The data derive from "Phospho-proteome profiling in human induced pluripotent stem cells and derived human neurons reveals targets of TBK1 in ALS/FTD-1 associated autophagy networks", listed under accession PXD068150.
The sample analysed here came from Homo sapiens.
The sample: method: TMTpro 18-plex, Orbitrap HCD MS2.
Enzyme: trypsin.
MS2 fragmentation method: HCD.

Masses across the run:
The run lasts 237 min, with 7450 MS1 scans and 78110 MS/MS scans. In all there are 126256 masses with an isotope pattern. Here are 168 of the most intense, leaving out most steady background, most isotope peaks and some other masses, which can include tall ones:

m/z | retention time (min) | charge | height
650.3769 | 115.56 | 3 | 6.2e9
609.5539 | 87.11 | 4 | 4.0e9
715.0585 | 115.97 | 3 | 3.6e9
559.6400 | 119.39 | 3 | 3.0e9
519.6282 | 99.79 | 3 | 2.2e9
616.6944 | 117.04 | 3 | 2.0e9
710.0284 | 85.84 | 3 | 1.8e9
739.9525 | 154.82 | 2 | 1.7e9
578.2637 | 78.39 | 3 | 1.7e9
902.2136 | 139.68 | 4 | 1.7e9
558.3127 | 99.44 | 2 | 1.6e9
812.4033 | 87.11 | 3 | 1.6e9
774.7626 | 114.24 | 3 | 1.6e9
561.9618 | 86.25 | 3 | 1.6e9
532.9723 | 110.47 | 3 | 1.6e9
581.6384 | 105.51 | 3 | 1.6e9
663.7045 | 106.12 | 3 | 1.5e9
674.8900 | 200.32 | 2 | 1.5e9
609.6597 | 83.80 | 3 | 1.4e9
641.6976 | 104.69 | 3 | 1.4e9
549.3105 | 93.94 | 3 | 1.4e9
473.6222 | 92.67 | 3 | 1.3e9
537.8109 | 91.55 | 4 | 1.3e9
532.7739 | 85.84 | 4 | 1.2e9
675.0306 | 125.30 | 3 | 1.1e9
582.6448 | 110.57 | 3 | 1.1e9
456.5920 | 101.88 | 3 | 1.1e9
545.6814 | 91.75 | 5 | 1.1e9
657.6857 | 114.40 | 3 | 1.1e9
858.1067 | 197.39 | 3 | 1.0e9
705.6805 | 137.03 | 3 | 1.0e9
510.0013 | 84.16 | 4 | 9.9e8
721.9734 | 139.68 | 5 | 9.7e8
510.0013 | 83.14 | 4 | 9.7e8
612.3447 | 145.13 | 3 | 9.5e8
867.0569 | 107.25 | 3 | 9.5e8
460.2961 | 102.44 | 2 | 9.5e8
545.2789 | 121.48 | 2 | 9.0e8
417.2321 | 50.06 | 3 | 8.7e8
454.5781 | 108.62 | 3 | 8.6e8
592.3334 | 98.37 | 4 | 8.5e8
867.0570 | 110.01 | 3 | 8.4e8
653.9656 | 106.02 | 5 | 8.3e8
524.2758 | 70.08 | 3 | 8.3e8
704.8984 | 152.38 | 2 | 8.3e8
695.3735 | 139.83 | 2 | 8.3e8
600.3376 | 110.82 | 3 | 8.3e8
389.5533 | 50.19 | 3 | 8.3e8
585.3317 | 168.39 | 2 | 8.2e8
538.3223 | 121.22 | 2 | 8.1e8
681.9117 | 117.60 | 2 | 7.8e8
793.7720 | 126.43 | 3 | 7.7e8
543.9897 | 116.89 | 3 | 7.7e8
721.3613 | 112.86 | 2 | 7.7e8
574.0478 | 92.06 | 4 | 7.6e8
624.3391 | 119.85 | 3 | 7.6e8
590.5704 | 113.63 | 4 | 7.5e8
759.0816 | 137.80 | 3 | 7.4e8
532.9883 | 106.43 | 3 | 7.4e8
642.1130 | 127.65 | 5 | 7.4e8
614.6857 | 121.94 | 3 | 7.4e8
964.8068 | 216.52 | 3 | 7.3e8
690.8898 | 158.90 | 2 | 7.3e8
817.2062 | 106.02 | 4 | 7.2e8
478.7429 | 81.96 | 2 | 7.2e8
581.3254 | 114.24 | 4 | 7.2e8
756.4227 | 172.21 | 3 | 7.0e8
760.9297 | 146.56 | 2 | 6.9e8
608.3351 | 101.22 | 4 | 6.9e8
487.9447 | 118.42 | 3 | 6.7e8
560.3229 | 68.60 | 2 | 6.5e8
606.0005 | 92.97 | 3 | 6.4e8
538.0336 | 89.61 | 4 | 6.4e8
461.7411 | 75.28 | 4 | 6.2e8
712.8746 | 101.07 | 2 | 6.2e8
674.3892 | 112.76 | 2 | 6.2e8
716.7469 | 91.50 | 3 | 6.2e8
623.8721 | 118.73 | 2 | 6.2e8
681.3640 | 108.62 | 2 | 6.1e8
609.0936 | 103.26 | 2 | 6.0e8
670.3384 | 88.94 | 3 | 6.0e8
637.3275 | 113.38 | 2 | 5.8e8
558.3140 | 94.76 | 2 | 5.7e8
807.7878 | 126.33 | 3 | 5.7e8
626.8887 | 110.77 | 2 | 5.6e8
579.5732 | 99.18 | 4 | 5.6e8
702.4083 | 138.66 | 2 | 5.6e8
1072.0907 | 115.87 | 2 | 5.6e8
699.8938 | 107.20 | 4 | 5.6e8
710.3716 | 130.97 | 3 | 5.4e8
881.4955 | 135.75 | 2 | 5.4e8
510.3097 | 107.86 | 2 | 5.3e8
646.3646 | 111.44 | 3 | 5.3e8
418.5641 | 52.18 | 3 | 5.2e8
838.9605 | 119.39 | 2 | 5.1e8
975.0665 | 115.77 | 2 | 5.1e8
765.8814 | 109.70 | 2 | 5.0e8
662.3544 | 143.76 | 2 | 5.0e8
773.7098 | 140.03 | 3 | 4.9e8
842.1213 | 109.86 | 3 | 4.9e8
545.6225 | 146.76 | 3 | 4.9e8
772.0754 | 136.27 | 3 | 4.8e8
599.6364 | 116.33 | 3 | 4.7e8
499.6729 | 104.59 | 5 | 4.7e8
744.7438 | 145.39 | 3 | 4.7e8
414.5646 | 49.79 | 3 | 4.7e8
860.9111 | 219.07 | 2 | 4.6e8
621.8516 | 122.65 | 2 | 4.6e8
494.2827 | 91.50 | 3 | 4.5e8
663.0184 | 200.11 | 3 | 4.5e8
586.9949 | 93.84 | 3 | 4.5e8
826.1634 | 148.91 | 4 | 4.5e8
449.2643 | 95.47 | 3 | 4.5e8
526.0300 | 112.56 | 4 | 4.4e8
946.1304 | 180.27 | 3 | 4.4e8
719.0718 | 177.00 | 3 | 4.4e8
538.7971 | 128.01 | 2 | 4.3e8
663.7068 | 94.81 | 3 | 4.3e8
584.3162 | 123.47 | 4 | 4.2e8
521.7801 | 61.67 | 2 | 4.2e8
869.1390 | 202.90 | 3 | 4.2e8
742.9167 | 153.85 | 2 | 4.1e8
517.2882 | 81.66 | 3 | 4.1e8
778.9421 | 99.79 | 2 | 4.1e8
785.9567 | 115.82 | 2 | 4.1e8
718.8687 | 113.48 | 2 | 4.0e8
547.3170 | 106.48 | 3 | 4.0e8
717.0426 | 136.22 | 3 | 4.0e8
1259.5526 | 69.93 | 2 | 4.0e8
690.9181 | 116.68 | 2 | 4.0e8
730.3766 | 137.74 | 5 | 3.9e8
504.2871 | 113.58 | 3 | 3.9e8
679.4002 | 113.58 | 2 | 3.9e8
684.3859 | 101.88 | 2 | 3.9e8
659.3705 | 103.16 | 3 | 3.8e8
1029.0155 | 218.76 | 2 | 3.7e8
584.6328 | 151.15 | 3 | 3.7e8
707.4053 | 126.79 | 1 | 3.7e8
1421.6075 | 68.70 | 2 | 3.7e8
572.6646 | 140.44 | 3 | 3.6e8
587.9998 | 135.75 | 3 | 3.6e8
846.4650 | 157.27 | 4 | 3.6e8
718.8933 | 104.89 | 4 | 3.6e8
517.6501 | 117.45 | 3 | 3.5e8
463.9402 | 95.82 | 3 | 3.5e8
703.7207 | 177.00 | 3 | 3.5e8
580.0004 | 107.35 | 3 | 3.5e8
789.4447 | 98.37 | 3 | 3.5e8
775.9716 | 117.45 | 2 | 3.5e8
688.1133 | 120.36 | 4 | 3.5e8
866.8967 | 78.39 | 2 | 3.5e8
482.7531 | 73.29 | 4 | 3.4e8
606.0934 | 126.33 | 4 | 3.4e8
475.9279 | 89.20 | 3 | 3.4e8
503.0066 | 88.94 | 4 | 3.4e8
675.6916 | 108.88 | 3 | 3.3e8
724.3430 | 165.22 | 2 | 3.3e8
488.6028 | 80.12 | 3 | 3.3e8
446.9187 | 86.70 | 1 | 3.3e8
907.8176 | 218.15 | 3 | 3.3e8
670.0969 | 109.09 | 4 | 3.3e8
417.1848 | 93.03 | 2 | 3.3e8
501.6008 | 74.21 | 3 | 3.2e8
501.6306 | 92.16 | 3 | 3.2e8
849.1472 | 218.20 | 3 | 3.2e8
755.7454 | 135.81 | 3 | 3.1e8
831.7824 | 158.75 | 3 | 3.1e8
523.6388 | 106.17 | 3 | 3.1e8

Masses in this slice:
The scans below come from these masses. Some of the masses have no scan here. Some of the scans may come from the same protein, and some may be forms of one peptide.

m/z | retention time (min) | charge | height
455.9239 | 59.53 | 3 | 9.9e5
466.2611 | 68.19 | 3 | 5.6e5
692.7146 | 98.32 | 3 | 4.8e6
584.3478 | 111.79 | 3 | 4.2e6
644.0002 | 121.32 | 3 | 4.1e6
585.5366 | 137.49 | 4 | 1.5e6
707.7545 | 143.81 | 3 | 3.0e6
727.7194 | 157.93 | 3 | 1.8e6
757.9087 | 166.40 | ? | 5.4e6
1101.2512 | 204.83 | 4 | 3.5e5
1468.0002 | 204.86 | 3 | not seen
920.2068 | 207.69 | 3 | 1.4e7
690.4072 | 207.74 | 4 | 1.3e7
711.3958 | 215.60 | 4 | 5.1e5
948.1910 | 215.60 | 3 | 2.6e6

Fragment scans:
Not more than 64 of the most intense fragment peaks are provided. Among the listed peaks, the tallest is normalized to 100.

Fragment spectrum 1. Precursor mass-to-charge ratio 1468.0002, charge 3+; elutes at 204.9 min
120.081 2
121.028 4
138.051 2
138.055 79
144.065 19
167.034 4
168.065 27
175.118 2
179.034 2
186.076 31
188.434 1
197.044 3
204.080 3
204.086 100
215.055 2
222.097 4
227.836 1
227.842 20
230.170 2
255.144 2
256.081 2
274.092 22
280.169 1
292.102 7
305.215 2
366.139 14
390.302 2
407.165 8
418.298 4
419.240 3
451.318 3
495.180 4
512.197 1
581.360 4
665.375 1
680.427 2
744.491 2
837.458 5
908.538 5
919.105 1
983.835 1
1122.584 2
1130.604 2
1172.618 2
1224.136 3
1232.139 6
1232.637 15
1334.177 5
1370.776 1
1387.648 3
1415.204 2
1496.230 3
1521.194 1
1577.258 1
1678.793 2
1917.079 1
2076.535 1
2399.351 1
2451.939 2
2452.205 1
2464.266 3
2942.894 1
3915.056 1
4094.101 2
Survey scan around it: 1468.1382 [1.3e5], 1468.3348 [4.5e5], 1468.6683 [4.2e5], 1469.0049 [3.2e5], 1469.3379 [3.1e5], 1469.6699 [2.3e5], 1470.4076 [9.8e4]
Peptide call: (tmtpro)-IYVLDGTQN(HexNAc6Hex3Fuc1NeuAc1)DTAFVFPR
P(correct): 90%
Protein: Olfactomedin-like protein 3 (OLFML3, Q9NRN5)
Peak annotations:
120.081 2 imm(F)
121.028 4 ?
138.051 2 ?
138.055 79 ox HexNAc fragment
144.065 19 ox HexNAc fragment
167.034 4 ?
168.065 27 ox HexNAc-2H2O
175.118 2 y1
179.034 2 ?
186.076 31 ox HexNAc-H2O
188.434 1 ?
197.044 3 ?
204.080 3 ?
204.086 100 ox HexNAc
215.055 2 ?
222.097 4 ?
227.836 1 ?
227.842 20 ?
230.170 2 ?
255.144 2 y2-NH3
256.081 2 ?
274.092 22 ox NeuAc-H2O
280.169 1 ?
292.102 7 ox NeuAc
305.215 2 intact tag
366.139 14 ox HexHexNAc
390.302 2 a1
407.165 8 ?
418.298 4 b1
419.240 3 y3
451.318 3 ?
495.180 4 ?
512.197 1 ox HexHexNAcFuc
581.360 4 b2
665.375 1 y5
680.427 2 b3
744.491 2 ?
837.458 5 y7
908.538 5 b5
919.105 1 ?
983.835 1 ?
1122.584 2 ?
1130.604 2 Y0++
1172.618 2 ?
1224.136 3 ?
1232.139 6 Y1++
1232.637 15 Y1++ 13C
1334.177 5 ?
1370.776 1 ?
1387.648 3 ?
1415.204 2 ?
1496.230 3 ?
1521.194 1 ?
1577.258 1 ?
1678.793 2 ?
1917.079 1 ?
2076.535 1 ?
2399.351 1 ?
2451.939 2 ?
2452.205 1 ?
2464.266 3 ?
2942.894 1 ?
3915.056 1 ?
4094.101 2 ?

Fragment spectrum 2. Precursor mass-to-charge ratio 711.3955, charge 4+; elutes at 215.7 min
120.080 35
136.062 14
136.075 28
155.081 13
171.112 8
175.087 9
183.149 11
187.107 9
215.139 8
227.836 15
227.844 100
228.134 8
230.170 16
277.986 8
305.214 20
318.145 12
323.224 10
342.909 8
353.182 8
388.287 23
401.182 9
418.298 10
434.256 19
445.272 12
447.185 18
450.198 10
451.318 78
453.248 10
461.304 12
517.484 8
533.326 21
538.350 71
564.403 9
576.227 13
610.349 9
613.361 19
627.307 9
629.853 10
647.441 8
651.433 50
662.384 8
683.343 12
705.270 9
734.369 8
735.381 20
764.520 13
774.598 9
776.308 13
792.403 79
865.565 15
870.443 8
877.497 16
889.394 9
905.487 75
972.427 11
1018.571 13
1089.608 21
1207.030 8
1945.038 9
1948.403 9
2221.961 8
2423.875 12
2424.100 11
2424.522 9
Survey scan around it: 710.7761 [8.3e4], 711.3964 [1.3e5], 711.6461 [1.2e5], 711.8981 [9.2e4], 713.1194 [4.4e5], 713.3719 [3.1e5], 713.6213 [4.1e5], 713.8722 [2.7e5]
Peptide call: (tmtpro)-EVSDGIIAPGYEEEALTILSK(tmtpro)
P(correct): 99%
Protein: Bifunctional purine biosynthesis protein ATIC (ATIC, P31939)
Peak annotations:
120.080 35 ?
136.062 14 ?
136.075 28 imm(Y)
155.081 13 internal-PG
171.112 8 internal-GI
175.087 9 ?
183.149 11 ?
187.107 9 internal-VS
215.139 8 internal-LT
227.836 15 ?
227.844 100 ?
228.134 8 ?
230.170 16 ?
277.986 8 ?
305.214 20 intact tag
318.145 12 internal-PGY
323.224 10 ?
342.909 8 ?
353.182 8 ?
388.287 23 ?
401.182 9 ?
418.298 10 ?
434.256 19 b1
445.272 12 ?
447.185 18 internal-PGYE
450.198 10 ?
451.318 78 y1
453.248 10 ?
461.304 12 ?
517.484 8 ?
533.326 21 b2
538.350 71 y2
564.403 9 ?
576.227 13 internal-PGYEE
610.349 9 ?
613.361 19 ?
627.307 9 ?
629.853 10 ?
647.441 8 ?
651.433 50 y3
662.384 8 ?
683.343 12 ?
705.270 9 internal-PGYEEE
734.369 8 ?
735.381 20 b4
764.520 13 y4
774.598 9 ?
776.308 13 ?
792.403 79 b5
865.565 15 y5
870.443 8 ?
877.497 16 a6
889.394 9 ?
905.487 75 b6
972.427 11 ?
1018.571 13 b7
1089.608 21 b8
1207.030 8 ?
1945.038 9 ?
1948.403 9 ?
2221.961 8 ?
2423.875 12 ?
2424.100 11 ?
2424.522 9 ?

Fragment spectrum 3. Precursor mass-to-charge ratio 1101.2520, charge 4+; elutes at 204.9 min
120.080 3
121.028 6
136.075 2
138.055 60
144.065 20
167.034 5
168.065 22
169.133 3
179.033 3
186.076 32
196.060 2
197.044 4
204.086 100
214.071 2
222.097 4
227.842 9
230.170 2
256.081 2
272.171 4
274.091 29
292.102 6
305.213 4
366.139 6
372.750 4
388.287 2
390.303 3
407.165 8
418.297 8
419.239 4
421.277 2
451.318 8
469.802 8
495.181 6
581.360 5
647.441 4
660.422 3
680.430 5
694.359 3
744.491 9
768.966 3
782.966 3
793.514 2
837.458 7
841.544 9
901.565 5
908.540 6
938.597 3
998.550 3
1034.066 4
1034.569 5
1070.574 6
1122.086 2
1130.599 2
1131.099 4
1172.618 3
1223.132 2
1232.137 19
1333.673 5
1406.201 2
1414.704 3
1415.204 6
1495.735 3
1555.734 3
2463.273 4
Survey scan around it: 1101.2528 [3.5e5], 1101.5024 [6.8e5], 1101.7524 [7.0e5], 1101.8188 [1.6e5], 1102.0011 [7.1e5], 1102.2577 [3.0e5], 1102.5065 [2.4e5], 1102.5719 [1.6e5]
Peptide call: (tmtpro)-IYVLDGTQN(HexNAc6Hex3Fuc1NeuAc1)DTAFVFPR
P(correct): 90%
Protein: Olfactomedin-like protein 3 (OLFML3, Q9NRN5)
Peak annotations:
120.080 3 imm(F)
121.028 6 ?
136.075 2 imm(Y)
138.055 60 ox HexNAc fragment
144.065 20 ox HexNAc fragment
167.034 5 ?
168.065 22 ox HexNAc-2H2O
169.133 3 ?
179.033 3 ?
186.076 32 ox HexNAc-H2O
196.060 2 ?
197.044 4 ?
204.086 100 ox HexNAc
214.071 2 ?
222.097 4 ?
227.842 9 ?
230.170 2 ?
256.081 2 ?
272.171 4 y2
274.091 29 ox NeuAc-H2O
292.102 6 ox NeuAc
305.213 4 intact tag
366.139 6 ox HexHexNAc
372.750 4 ?
388.287 2 ?
390.303 3 a1
407.165 8 ?
418.297 8 b1
419.239 4 y3
421.277 2 ?
451.318 8 ?
469.802 8 ?
495.181 6 ?
581.360 5 b2
647.441 4 ?
660.422 3 ?
680.430 5 b3
694.359 3 ?
744.491 9 ?
768.966 3 ?
782.966 3 ?
793.514 2 b4
837.458 7 y7
841.544 9 ?
901.565 5 ?
908.540 6 b5
938.597 3 ?
998.550 3 ?
1034.066 4 ?
1034.569 5 ?
1070.574 6 ?
1122.086 2 ?
1130.599 2 Y0++
1131.099 4 Y0++ 13C
1172.618 3 ?
1223.132 2 ?
1232.137 19 Y1++
1333.673 5 Y2++
1406.201 2 ?
1414.704 3 Y3++
1415.204 6 Y3++ 13C
1495.735 3 Y4++
1555.734 3 ?
2463.273 4 Y1

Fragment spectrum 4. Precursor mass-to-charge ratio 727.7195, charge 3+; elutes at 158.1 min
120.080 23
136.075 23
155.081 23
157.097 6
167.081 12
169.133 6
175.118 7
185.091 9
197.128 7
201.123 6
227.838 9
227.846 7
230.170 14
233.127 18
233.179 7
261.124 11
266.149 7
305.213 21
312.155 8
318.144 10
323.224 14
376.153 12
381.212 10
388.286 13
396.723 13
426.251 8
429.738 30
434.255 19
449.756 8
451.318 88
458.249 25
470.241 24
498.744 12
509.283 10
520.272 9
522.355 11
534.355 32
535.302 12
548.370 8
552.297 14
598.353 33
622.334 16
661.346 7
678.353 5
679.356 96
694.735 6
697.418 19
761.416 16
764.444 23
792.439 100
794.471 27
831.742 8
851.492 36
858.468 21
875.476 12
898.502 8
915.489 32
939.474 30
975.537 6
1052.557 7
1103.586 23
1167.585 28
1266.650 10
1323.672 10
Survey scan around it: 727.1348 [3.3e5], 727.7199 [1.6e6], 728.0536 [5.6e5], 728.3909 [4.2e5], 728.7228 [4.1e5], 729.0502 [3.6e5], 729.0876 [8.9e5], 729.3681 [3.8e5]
Peptide call: (tmtpro)-ETSGLM(ox)LDVGPYM(ox)K(tmtpro)
P(correct): 99%
Protein: Phospholysine phosphohistidine inorganic pyrophosphate phosphatase (LHPP, Q9H008)
Peak annotations:
120.080 23 ?
136.075 23 imm(Y)
155.081 23 internal-GP
157.097 6 internal-VG
167.081 12 ?
169.133 6 ?
175.118 7 ?
185.091 9 ?
197.128 7 ?
201.123 6 ?
227.838 9 ?
227.846 7 ?
230.170 14 ?
233.127 18 ?
233.179 7 ?
261.124 11 internal-LM(ox)
266.149 7 ?
305.213 21 intact tag
312.155 8 ?
318.144 10 internal-GPY
323.224 14 ?
376.153 12 internal-M(ox)LD
381.212 10 y3++
388.286 13 ?
396.723 13 ?
426.251 8 y5-CH4SO++
429.738 30 y4++
434.255 19 b1
449.756 8 ?
451.318 88 y1
458.249 25 y5++
470.241 24 ?
498.744 12 ?
509.283 10 ?
520.272 9 ?
522.355 11 ?
534.355 32 y2-CH4SO
535.302 12 b2
548.370 8 ?
552.297 14 ?
598.353 33 y2
622.334 16 b3
661.346 7 b4-H2O
678.353 5 ?
679.356 96 b4
694.735 6 ?
697.418 19 y3-CH4SO
761.416 16 y3
764.444 23 a5
792.439 100 b5
794.471 27 y4-CH4SO
831.742 8 ?
851.492 36 y5-CH4SO
858.468 21 y4
875.476 12 b6-CH4SO
898.502 8 ?
915.489 32 y5
939.474 30 b6
975.537 6 ?
1052.557 7 b7
1103.586 23 b8-CH4SO
1167.585 28 b8
1266.650 10 b9
1323.672 10 b10

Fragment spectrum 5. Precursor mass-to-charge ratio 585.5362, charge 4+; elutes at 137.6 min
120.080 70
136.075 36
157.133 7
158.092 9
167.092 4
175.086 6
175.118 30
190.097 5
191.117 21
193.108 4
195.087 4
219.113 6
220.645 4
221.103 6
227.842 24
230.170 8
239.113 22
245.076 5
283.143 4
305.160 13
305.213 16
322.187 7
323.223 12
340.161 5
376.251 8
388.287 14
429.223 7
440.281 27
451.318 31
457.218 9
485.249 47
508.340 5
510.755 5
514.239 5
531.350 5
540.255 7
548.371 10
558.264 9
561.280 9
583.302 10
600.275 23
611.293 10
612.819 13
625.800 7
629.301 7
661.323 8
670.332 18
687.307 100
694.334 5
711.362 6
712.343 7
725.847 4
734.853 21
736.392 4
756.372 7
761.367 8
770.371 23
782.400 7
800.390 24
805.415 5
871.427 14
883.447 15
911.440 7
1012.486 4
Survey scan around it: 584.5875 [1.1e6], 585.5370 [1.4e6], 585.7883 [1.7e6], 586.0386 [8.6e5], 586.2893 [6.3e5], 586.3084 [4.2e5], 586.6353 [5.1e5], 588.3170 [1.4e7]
Peptide call: (tmtpro)-AFTHTAQYDEAISDYFR
P(correct): 99%
Protein: Bifunctional purine biosynthesis protein ATIC (ATIC, P31939)
Peak annotations:
120.080 70 imm(F)
136.075 36 imm(Y)
157.133 7 ?
158.092 9 y1-NH3
167.092 4 ?
175.086 6 ?
175.118 30 y1
190.097 5 ?
191.117 21 ?
193.108 4 ?
195.087 4 ?
219.113 6 ?
220.645 4 ?
221.103 6 internal-TH-H2O
227.842 24 ?
230.170 8 ?
239.113 22 internal-TH
245.076 5 internal-DE
283.143 4 ?
305.160 13 y2-NH3
305.213 16 intact tag
322.187 7 y2
323.223 12 ?
340.161 5 internal-THT
376.251 8 b1
388.287 14 ?
429.223 7 ?
440.281 27 ?
451.318 31 ?
457.218 9 ?
485.249 47 y3
508.340 5 ?
510.755 5 ?
514.239 5 ?
531.350 5 ?
540.255 7 ?
548.371 10 ?
558.264 9 ?
561.280 9 ?
583.302 10 ?
600.275 23 y4
611.293 10 ?
612.819 13 b8++
625.800 7 ?
629.301 7 ?
661.323 8 b9-H2O++
670.332 18 b9++
687.307 100 y5
694.334 5 ?
711.362 6 ?
712.343 7 ?
725.847 4 b10-H2O++
734.853 21 b10++
736.392 4 ?
756.372 7 ?
761.367 8 b11-H2O++
770.371 23 b11++
782.400 7 ?
800.390 24 y6
805.415 5 ?
871.427 14 y7
883.447 15 ?
911.440 7 ?
1012.486 4 ?

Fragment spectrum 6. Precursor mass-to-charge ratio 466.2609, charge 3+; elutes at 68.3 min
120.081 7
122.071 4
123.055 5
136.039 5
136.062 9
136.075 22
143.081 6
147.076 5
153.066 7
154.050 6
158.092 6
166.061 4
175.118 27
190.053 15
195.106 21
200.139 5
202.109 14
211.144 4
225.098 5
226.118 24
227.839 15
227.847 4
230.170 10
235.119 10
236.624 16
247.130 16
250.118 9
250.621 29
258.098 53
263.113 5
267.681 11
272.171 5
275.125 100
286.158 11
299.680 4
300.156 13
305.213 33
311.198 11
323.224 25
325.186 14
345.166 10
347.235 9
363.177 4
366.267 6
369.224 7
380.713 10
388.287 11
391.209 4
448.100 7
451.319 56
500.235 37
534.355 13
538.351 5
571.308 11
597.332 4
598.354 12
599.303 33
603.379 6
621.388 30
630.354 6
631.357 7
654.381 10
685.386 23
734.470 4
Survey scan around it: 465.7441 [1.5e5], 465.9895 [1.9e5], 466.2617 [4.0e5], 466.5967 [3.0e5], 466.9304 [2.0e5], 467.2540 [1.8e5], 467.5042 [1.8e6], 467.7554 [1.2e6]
Peptide call: HHPQVLSM(ox)K(tmtpro)
P(correct): 99%
Protein: Bifunctional purine biosynthesis protein ATIC (ATIC, P31939)
Peak annotations:
120.081 7 ?
122.071 4 ?
123.055 5 ?
136.039 5 ?
136.062 9 ?
136.075 22 ?
143.081 6 ?
147.076 5 ?
153.066 7 ?
154.050 6 ?
158.092 6 ?
166.061 4 ?
175.118 27 ?
190.053 15 ?
195.106 21 ?
200.139 5 ?
202.109 14 ?
211.144 4 ?
225.098 5 ?
226.118 24 ?
227.839 15 ?
227.847 4 ?
230.170 10 ?
235.119 10 ?
236.624 16 ?
247.130 16 a2
250.118 9 ?
250.621 29 b4++
258.098 53 ?
263.113 5 ?
267.681 11 y2-CH4SO++
272.171 5 ?
275.125 100 b2
286.158 11 ?
299.680 4 y2++
300.156 13 b5++
305.213 33 intact tag
311.198 11 ?
323.224 25 ?
325.186 14 internal-PQV
345.166 10 ?
347.235 9 ?
363.177 4 internal-HPQ
366.267 6 ?
369.224 7 ?
380.713 10 ?
388.287 11 ?
391.209 4 b7-H2O++
448.100 7 ?
451.319 56 y1
500.235 37 b4
534.355 13 y2-CH4SO
538.351 5 ?
571.308 11 a5
597.332 4 ?
598.354 12 y2
599.303 33 b5
603.379 6 ?
621.388 30 y3-CH4SO
630.354 6 y8++
631.357 7 ?
654.381 10 ?
685.386 23 y3
734.470 4 y4-CH4SO

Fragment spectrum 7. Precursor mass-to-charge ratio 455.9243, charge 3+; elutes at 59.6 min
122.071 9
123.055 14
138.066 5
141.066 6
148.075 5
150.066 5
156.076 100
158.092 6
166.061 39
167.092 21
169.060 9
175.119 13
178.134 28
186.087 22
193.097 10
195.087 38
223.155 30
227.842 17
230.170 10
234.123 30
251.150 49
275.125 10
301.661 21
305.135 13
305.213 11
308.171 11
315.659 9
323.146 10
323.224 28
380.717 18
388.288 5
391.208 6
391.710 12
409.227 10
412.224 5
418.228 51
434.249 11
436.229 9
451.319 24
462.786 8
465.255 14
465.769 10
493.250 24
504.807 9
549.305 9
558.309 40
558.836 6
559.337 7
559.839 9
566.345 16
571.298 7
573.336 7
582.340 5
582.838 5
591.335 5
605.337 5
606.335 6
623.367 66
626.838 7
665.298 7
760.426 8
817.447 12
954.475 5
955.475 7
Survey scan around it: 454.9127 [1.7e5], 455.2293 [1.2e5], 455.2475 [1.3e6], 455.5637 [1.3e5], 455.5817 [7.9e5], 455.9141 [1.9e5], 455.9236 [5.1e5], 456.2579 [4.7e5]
Peptide call: LHGQLGHGDK(tmtpro)
P(correct): 99%
Protein: Serine/threonine-protein kinase Nek9 (NEK9, Q8TD19)
Peak annotations:
122.071 9 ?
123.055 14 ?
138.066 5 ?
141.066 6 ?
148.075 5 ?
150.066 5 ?
156.076 100 ?
158.092 6 ?
166.061 39 ?
167.092 21 ?
169.060 9 ?
175.119 13 ?
178.134 28 ?
186.087 22 ?
193.097 10 ?
195.087 38 ?
223.155 30 a2
227.842 17 ?
230.170 10 ?
234.123 30 ?
251.150 49 b2
275.125 10 ?
301.661 21 ?
305.135 13 ?
305.213 11 intact tag
308.171 11 b3
315.659 9 ?
323.146 10 internal-HGQ
323.224 28 ?
380.717 18 y4++
388.288 5 ?
391.208 6 ?
391.710 12 b8-H2O++
409.227 10 y5++
412.224 5 ?
418.228 51 y9+++
434.249 11 ?
436.229 9 b4
451.319 24 y1
462.786 8 ?
465.255 14 ?
465.769 10 y6++
493.250 24 ?
504.807 9 ?
549.305 9 ?
558.309 40 y8++
558.836 6 ?
559.337 7 ?
559.839 9 ?
566.345 16 y2
571.298 7 ?
573.336 7 ?
582.340 5 ?
582.838 5 ?
591.335 5 ?
605.337 5 ?
606.335 6 b6
623.367 66 y3
626.838 7 y9++
665.298 7 ?
760.426 8 y4
817.447 12 y5
954.475 5 ?
955.475 7 ?

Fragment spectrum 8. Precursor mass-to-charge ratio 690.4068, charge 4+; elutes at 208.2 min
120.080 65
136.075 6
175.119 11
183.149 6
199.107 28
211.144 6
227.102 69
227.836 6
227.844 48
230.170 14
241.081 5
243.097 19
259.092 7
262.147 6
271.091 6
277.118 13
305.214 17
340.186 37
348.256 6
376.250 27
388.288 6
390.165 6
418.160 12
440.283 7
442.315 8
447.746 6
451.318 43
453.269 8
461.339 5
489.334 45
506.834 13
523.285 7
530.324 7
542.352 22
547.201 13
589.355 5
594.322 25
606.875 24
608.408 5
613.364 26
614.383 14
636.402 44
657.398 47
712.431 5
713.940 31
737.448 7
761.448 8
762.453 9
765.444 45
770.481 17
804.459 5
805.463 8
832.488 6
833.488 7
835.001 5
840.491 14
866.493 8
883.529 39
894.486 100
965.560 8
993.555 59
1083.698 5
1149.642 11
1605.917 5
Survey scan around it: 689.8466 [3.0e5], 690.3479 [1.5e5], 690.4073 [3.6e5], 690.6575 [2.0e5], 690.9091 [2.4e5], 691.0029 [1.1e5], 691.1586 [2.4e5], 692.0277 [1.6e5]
Peptide call: (tmtpro)-ALFEEVPELLTEAEK(tmtpro)K(tmtpro)
P(correct): 99%
Protein: Bifunctional purine biosynthesis protein ATIC (ATIC, P31939)
Peak annotations:
120.080 65 imm(F)
136.075 6 ?
175.119 11 ?
183.149 6 ?
199.107 28 internal-PE-CO
211.144 6 ?
227.102 69 internal-PE
227.836 6 ?
227.844 48 ?
230.170 14 ?
241.081 5 internal-EE-H2O
243.097 19 ?
259.092 7 internal-EE
262.147 6 ?
271.091 6 ?
277.118 13 internal-FE
305.214 17 intact tag
340.186 37 internal-PEL
348.256 6 a1
376.250 27 b1
388.288 6 ?
390.165 6 ?
418.160 12 ?
440.283 7 ?
442.315 8 y2++
447.746 6 ?
451.318 43 y1
453.269 8 internal-PELL
461.339 5 a2
489.334 45 b2
506.834 13 y3++
523.285 7 ?
530.324 7 ?
542.352 22 y4++
547.201 13 ?
589.355 5 y10+++
594.322 25 ?
606.875 24 y5++
608.408 5 a3
613.364 26 ?
614.383 14 ?
636.402 44 b3
657.398 47 y6++
712.431 5 ?
713.940 31 y7++
737.448 7 a4
761.448 8 ?
762.453 9 ?
765.444 45 b4
770.481 17 y8++
804.459 5 ?
805.463 8 ?
832.488 6 ?
833.488 7 ?
835.001 5 y9++
840.491 14 ?
866.493 8 a5
883.529 39 y10++
894.486 100 b5
965.560 8 a6
993.555 59 b6
1083.698 5 y4
1149.642 11 ?
1605.917 5 ?

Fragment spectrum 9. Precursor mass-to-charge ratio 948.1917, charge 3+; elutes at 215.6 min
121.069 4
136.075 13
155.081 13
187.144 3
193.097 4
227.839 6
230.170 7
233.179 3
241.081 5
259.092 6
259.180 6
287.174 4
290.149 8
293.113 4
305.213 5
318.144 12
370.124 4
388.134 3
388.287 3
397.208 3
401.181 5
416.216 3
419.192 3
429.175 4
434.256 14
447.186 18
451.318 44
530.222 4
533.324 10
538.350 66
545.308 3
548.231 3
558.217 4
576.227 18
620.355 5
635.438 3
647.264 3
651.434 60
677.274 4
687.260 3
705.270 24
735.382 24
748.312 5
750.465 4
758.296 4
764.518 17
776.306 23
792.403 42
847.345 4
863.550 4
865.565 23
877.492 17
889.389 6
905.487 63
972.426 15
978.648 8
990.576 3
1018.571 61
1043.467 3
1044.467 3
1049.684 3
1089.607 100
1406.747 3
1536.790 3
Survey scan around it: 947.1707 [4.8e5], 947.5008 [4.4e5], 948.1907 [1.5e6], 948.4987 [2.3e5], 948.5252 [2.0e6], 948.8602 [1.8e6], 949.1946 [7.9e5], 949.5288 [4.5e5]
Same neutral mass as scan 2, at another charge and at about the same time. Recurring here: that scan's b6, b7, b8, y1, y2, y3, y4 and y5.
Peptide call: (tmtpro)-EVSDGIIAPGYEEEALTILSK(tmtpro)
P(correct): 99%
Protein: Bifunctional purine biosynthesis protein ATIC (ATIC, P31939)
Peak annotations:
121.069 4 ?
136.075 13 imm(Y)
155.081 13 internal-PG
187.144 3 ?
193.097 4 ?
227.839 6 ?
230.170 7 ?
233.179 3 ?
241.081 5 internal-EE-H2O
259.092 6 internal-EE
259.180 6 ?
287.174 4 ?
290.149 8 ?
293.113 4 internal-YE
305.213 5 intact tag
318.144 12 internal-PGY
370.124 4 internal-EEE-H2O
388.134 3 internal-EEE
388.287 3 ?
397.208 3 ?
401.181 5 ?
416.216 3 ?
419.192 3 ?
429.175 4 ?
434.256 14 b1
447.186 18 internal-PGYE
451.318 44 y1
530.222 4 ?
533.324 10 b2
538.350 66 y2
545.308 3 ?
548.231 3 ?
558.217 4 ?
576.227 18 internal-PGYEE
620.355 5 b3
635.438 3 ?
647.264 3 ?
651.434 60 y3
677.274 4 ?
687.260 3 ?
705.270 24 internal-PGYEEE
735.382 24 b4
748.312 5 ?
750.465 4 ?
758.296 4 ?
764.518 17 y4
776.306 23 ?
792.403 42 b5
847.345 4 ?
863.550 4 ?
865.565 23 y5
877.492 17 a6
889.389 6 ?
905.487 63 b6
972.426 15 ?
978.648 8 y6
990.576 3 a7
1018.571 61 b7
1043.467 3 ?
1044.467 3 ?
1049.684 3 y7
1089.607 100 b8
1406.747 3 b11
1536.790 3 ?

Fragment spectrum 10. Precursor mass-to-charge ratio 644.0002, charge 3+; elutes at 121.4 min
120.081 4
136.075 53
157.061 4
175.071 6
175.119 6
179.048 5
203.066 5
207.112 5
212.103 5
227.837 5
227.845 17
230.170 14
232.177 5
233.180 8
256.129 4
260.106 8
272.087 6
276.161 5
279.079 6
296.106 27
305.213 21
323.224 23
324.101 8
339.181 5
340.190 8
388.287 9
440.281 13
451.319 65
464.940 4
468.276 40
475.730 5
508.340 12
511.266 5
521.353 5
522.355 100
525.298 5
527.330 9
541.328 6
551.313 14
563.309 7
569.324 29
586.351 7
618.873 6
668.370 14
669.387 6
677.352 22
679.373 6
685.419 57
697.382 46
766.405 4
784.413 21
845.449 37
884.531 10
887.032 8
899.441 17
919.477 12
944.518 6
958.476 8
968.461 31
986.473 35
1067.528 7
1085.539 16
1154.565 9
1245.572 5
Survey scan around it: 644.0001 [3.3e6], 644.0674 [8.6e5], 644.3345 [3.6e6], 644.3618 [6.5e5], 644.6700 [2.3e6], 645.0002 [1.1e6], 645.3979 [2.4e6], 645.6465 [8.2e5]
Peptide call: (tmtpro)-YTQSN(deam)SVC(cam)YAK(tmtpro)
P(correct): 99%
Protein: Bifunctional purine biosynthesis protein ATIC (ATIC, P31939)
Peak annotations:
120.081 4 ?
136.075 53 imm(Y)
157.061 4 ?
175.071 6 internal-SN(deam)-CO
175.119 6 ?
179.048 5 ?
203.066 5 internal-SN(deam)
207.112 5 ?
212.103 5 ?
227.837 5 ?
227.845 17 ?
230.170 14 ?
232.177 5 ?
233.180 8 ?
256.129 4 ?
260.106 8 internal-VC(cam)
272.087 6 ?
276.161 5 ?
279.079 6 ?
296.106 27 internal-C(cam)Y-CO
305.213 21 intact tag
323.224 23 ?
324.101 8 internal-C(cam)Y
339.181 5 ?
340.190 8 ?
388.287 9 ?
440.281 13 a1
451.319 65 y1
464.940 4 ?
468.276 40 b1
475.730 5 ?
508.340 12 ?
511.266 5 ?
521.353 5 ?
522.355 100 y2
525.298 5 ?
527.330 9 ?
541.328 6 a2
551.313 14 b2-H2O
563.309 7 ?
569.324 29 b2
586.351 7 ?
618.873 6 ?
668.370 14 ?
669.387 6 a3
677.352 22 ?
679.373 6 b3-H2O
685.419 57 y3
697.382 46 b3
766.405 4 b4-H2O
784.413 21 b4
845.449 37 y4
884.531 10 ?
887.032 8 ?
899.441 17 b5
919.477 12 ?
944.518 6 y5
958.476 8 a6
968.461 31 b6-H2O
986.473 35 b6
1067.528 7 b7-H2O
1085.539 16 b7
1154.565 9 ?
1245.572 5 b8

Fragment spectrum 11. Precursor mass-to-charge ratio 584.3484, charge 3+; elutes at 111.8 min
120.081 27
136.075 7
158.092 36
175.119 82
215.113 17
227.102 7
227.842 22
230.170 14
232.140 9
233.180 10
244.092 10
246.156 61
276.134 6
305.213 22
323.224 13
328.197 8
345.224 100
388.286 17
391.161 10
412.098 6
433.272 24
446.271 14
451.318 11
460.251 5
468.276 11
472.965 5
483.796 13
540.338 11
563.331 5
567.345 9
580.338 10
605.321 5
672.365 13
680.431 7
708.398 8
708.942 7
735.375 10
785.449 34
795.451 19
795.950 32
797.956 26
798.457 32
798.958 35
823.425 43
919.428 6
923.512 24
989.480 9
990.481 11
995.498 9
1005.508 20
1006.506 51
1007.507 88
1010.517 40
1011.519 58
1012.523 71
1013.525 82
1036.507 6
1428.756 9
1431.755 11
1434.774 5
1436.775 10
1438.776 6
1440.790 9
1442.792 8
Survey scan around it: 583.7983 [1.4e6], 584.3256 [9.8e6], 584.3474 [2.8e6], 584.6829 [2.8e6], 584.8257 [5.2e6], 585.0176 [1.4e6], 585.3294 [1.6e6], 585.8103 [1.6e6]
Peptide call: (tmtpro)-NK(tmtpro)DLPESALR
P(correct): 90%
Protein: Bifunctional purine biosynthesis protein ATIC (ATIC, P31939)
Peak annotations:
120.081 27 ?
136.075 7 ?
158.092 36 y1-NH3
175.119 82 y1
215.113 17 ?
227.102 7 ?
227.842 22 ?
230.170 14 ?
232.140 9 ?
233.180 10 ?
244.092 10 ?
246.156 61 ?
276.134 6 ?
305.213 22 intact tag
323.224 13 ?
328.197 8 ?
345.224 100 ?
388.286 17 ?
391.161 10 ?
412.098 6 ?
433.272 24 ?
446.271 14 y4
451.318 11 ?
460.251 5 ?
468.276 11 ?
472.965 5 ?
483.796 13 b3++
540.338 11 b4++
563.331 5 ?
567.345 9 ?
580.338 10 ?
605.321 5 ?
672.365 13 y6
680.431 7 ?
708.398 8 ?
708.942 7 ?
735.375 10 ?
785.449 34 y7
795.451 19 ?
795.950 32 ?
797.956 26 ?
798.457 32 ?
798.958 35 ?
823.425 43 ?
919.428 6 ?
923.512 24 ?
989.480 9 ?
990.481 11 ?
995.498 9 ?
1005.508 20 ?
1006.506 51 ?
1007.507 88 ?
1010.517 40 ?
1011.519 58 ?
1012.523 71 ?
1013.525 82 ?
1036.507 6 ?
1428.756 9 ?
1431.755 11 ?
1434.774 5 ?
1436.775 10 ?
1438.776 6 ?
1440.790 9 ?
1442.792 8 ?

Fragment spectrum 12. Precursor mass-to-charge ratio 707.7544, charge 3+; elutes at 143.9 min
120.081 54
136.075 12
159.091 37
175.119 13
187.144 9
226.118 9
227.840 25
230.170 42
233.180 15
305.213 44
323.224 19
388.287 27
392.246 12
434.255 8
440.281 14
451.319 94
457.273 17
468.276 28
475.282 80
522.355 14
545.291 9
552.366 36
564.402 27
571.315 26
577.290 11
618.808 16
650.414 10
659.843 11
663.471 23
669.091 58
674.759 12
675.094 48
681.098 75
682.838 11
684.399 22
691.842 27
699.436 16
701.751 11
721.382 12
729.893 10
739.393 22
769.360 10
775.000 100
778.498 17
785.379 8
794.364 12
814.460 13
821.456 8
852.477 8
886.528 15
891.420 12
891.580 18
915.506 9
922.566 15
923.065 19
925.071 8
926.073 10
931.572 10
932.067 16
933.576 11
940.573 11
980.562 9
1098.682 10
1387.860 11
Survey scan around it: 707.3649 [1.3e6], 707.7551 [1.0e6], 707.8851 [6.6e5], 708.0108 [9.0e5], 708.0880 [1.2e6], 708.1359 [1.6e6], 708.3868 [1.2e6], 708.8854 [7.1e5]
Peptide call: (tmtpro)-ST(ph)PQK(tmtpro)LDVIK(tmtpro)
P(correct): 99%
Protein: Serine/threonine-protein kinase Nek9 (NEK9, Q8TD19)
Peak annotations:
120.081 54 ?
136.075 12 ?
159.091 37 ?
175.119 13 ?
187.144 9 ?
226.118 9 ?
227.840 25 ?
230.170 42 ?
233.180 15 ?
305.213 44 intact tag
323.224 19 ?
388.287 27 ?
392.246 12 b1
434.255 8 ?
440.281 14 ?
451.319 94 y1
457.273 17 ?
468.276 28 ?
475.282 80 b2-H3PO4
522.355 14 ?
545.291 9 ?
552.366 36 ?
564.402 27 y2
571.315 26 ?
577.290 11 ?
618.808 16 ?
650.414 10 ?
659.843 11 ?
663.471 23 y3
669.091 58 ?
674.759 12 ?
675.094 48 p-H3PO4+++
681.098 75 ?
682.838 11 ?
684.399 22 ?
691.842 27 ?
699.436 16 ?
701.751 11 p-H2O+++
721.382 12 b7-NH3++
729.893 10 b7++
739.393 22 ?
769.360 10 ?
775.000 100 y8++
778.498 17 y4
785.379 8 ?
794.364 12 ?
814.460 13 ?
821.456 8 ?
852.477 8 ?
886.528 15 internal-PQK(tmtpro)LD
891.420 12 ?
891.580 18 y5
915.506 9 ?
922.566 15 ?
923.065 19 ?
925.071 8 ?
926.073 10 ?
931.572 10 ?
932.067 16 ?
933.576 11 ?
940.573 11 ?
980.562 9 ?
1098.682 10 ?
1387.860 11 ?

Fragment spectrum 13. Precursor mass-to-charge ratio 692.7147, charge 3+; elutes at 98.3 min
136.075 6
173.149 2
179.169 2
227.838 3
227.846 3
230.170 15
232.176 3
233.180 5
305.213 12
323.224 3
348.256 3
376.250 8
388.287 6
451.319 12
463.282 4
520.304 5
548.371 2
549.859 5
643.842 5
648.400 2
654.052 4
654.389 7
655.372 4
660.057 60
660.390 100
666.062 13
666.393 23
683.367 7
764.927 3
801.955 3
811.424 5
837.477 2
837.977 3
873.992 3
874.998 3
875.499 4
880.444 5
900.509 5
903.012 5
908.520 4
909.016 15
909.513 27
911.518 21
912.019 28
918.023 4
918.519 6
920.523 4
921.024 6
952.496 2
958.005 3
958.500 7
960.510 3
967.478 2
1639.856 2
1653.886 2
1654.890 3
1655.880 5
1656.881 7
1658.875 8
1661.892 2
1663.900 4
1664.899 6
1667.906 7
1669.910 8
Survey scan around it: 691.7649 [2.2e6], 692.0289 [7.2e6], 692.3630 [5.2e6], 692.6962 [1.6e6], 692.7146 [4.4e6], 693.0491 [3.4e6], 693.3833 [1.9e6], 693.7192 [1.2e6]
Peptide call: (tmtpro)-ASGYQS(ph)SQK(tmtpro)K(tmtpro)
P(correct): 95%
Protein: Hepatoma-derived growth factor (HDGF, P51858)
Peak annotations:
136.075 6 imm(Y)
173.149 2 ?
179.169 2 ?
227.838 3 ?
227.846 3 ?
230.170 15 ?
232.176 3 ?
233.180 5 ?
305.213 12 intact tag
323.224 3 ?
348.256 3 a1
376.250 8 b1
388.287 6 ?
451.319 12 y1
463.282 4 b2
520.304 5 b3
548.371 2 ?
549.859 5 y4++
643.842 5 ?
648.400 2 y6-H3PO4++
654.052 4 ?
654.389 7 ?
655.372 4 a4
660.057 60 p-H3PO4+++
660.390 100 p-H3PO4+++ 13C
666.062 13 ?
666.393 23 ?
683.367 7 b4
764.927 3 ?
801.955 3 y9-H3PO4++
811.424 5 b5
837.477 2 ?
837.977 3 ?
873.992 3 ?
874.998 3 ?
875.499 4 ?
880.444 5 b6-H3PO4
900.509 5 ?
903.012 5 ?
908.520 4 ?
909.016 15 ?
909.513 27 ?
911.518 21 ?
912.019 28 ?
918.023 4 ?
918.519 6 ?
920.523 4 ?
921.024 6 ?
952.496 2 ?
958.005 3 ?
958.500 7 ?
960.510 3 ?
967.478 2 b7-H3PO4
1639.856 2 ?
1653.886 2 ?
1654.890 3 ?
1655.880 5 ?
1656.881 7 ?
1658.875 8 ?
1661.892 2 ?
1663.900 4 ?
1664.899 6 ?
1667.906 7 ?
1669.910 8 ?

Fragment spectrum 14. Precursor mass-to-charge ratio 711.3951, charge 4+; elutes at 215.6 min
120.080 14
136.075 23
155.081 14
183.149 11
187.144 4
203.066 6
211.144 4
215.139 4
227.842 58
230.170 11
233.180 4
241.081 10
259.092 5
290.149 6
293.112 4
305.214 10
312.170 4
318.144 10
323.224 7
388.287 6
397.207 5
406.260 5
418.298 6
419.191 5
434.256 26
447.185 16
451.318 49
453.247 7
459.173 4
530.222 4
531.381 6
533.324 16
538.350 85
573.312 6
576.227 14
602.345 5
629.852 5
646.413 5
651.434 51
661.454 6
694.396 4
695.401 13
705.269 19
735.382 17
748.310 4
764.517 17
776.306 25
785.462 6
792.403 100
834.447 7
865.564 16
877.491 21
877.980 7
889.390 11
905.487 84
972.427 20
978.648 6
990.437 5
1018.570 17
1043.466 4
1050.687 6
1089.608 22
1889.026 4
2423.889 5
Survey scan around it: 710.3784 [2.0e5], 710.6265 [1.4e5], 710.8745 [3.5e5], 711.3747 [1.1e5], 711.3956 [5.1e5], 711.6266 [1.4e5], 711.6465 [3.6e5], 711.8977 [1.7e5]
The same precursor as scan 2 and at about the same time. Shared peaks include scan 2's b6, b7, b8, y1, y2, y3, y4 and y5.
Peptide call: (tmtpro)-EVSDGIIAPGYEEEALTILSK(tmtpro)
P(correct): 99%
Protein: Bifunctional purine biosynthesis protein ATIC (ATIC, P31939)
Peak annotations:
120.080 14 ?
136.075 23 imm(Y)
155.081 14 internal-PG
183.149 11 ?
187.144 4 internal-LT-CO
203.066 6 internal-SD
211.144 4 ?
215.139 4 internal-LT
227.842 58 ?
230.170 11 ?
233.180 4 ?
241.081 10 internal-EE-H2O
259.092 5 internal-EE
290.149 6 ?
293.112 4 internal-YE
305.214 10 intact tag
312.170 4 ?
318.144 10 internal-PGY
323.224 7 ?
388.287 6 ?
397.207 5 ?
406.260 5 a1
418.298 6 ?
419.191 5 ?
434.256 26 b1
447.185 16 internal-PGYE
451.318 49 y1
453.247 7 ?
459.173 4 internal-EEEA
530.222 4 ?
531.381 6 ?
533.324 16 b2
538.350 85 y2
573.312 6 ?
576.227 14 internal-PGYEE
602.345 5 b3-H2O
629.852 5 ?
646.413 5 ?
651.434 51 y3
661.454 6 ?
694.396 4 ?
695.401 13 ?
705.269 19 internal-PGYEEE
735.382 17 b4
748.310 4 ?
764.517 17 y4
776.306 25 ?
785.462 6 ?
792.403 100 b5
834.447 7 ?
865.564 16 y5
877.491 21 a6
877.980 7 ?
889.390 11 ?
905.487 84 b6
972.427 20 ?
978.648 6 y6
990.437 5 ?
1018.570 17 b7
1043.466 4 ?
1050.687 6 ?
1089.608 22 b8
1889.026 4 ?
2423.889 5 ?

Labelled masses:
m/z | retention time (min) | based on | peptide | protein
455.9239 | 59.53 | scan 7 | LHGQLGHGDK(tmtpro) | NEK9
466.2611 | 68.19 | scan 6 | HHPQVLSM(ox)K(tmtpro) | ATIC
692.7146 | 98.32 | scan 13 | (tmtpro)-ASGYQS(ph)SQK(tmtpro)K(tmtpro) | HDGF
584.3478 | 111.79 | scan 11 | (tmtpro)-NK(tmtpro)DLPESALR | ATIC
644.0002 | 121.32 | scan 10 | (tmtpro)-YTQSN(deam)SVC(cam)YAK(tmtpro) | ATIC
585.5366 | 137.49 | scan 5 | (tmtpro)-AFTHTAQYDEAISDYFR | ATIC
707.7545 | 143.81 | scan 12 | (tmtpro)-ST(ph)PQK(tmtpro)LDVIK(tmtpro) | NEK9
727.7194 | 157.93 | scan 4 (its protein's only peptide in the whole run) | (tmtpro)-ETSGLM(ox)LDVGPYM(ox)K(tmtpro) | LHPP (rests on one peptide)
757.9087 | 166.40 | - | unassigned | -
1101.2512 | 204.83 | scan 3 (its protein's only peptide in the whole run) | (tmtpro)-IYVLDGTQN(HexNAc6Hex3Fuc1NeuAc1)DTAFVFPR | OLFML3 (rests on one peptide)
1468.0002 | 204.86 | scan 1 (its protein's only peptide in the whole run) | (tmtpro)-IYVLDGTQN(HexNAc6Hex3Fuc1NeuAc1)DTAFVFPR | OLFML3 (rests on one peptide)
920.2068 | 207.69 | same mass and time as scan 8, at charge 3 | (tmtpro)-ALFEEVPELLTEAEK(tmtpro)K(tmtpro) | ATIC
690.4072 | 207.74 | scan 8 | (tmtpro)-ALFEEVPELLTEAEK(tmtpro)K(tmtpro) | ATIC
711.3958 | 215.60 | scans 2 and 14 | (tmtpro)-EVSDGIIAPGYEEEALTILSK(tmtpro) | ATIC
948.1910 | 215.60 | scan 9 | (tmtpro)-EVSDGIIAPGYEEEALTILSK(tmtpro) | ATIC

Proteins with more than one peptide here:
- Scans 2, 5, 6, 8, 9, 10, 11 and 14: 6 peptides of Bifunctional purine biosynthesis protein ATIC (ATIC, P31939). These scans cover residues 178-194, 336-356, 407-416, 427-437, 469-477 and 510-525 of its 592 residues.
- Scans 7 and 12: 2 peptides of Serine/threonine-protein kinase Nek9 (NEK9, Q8TD19). These scans cover residues 357-366 and 402-411 of its 979 residues.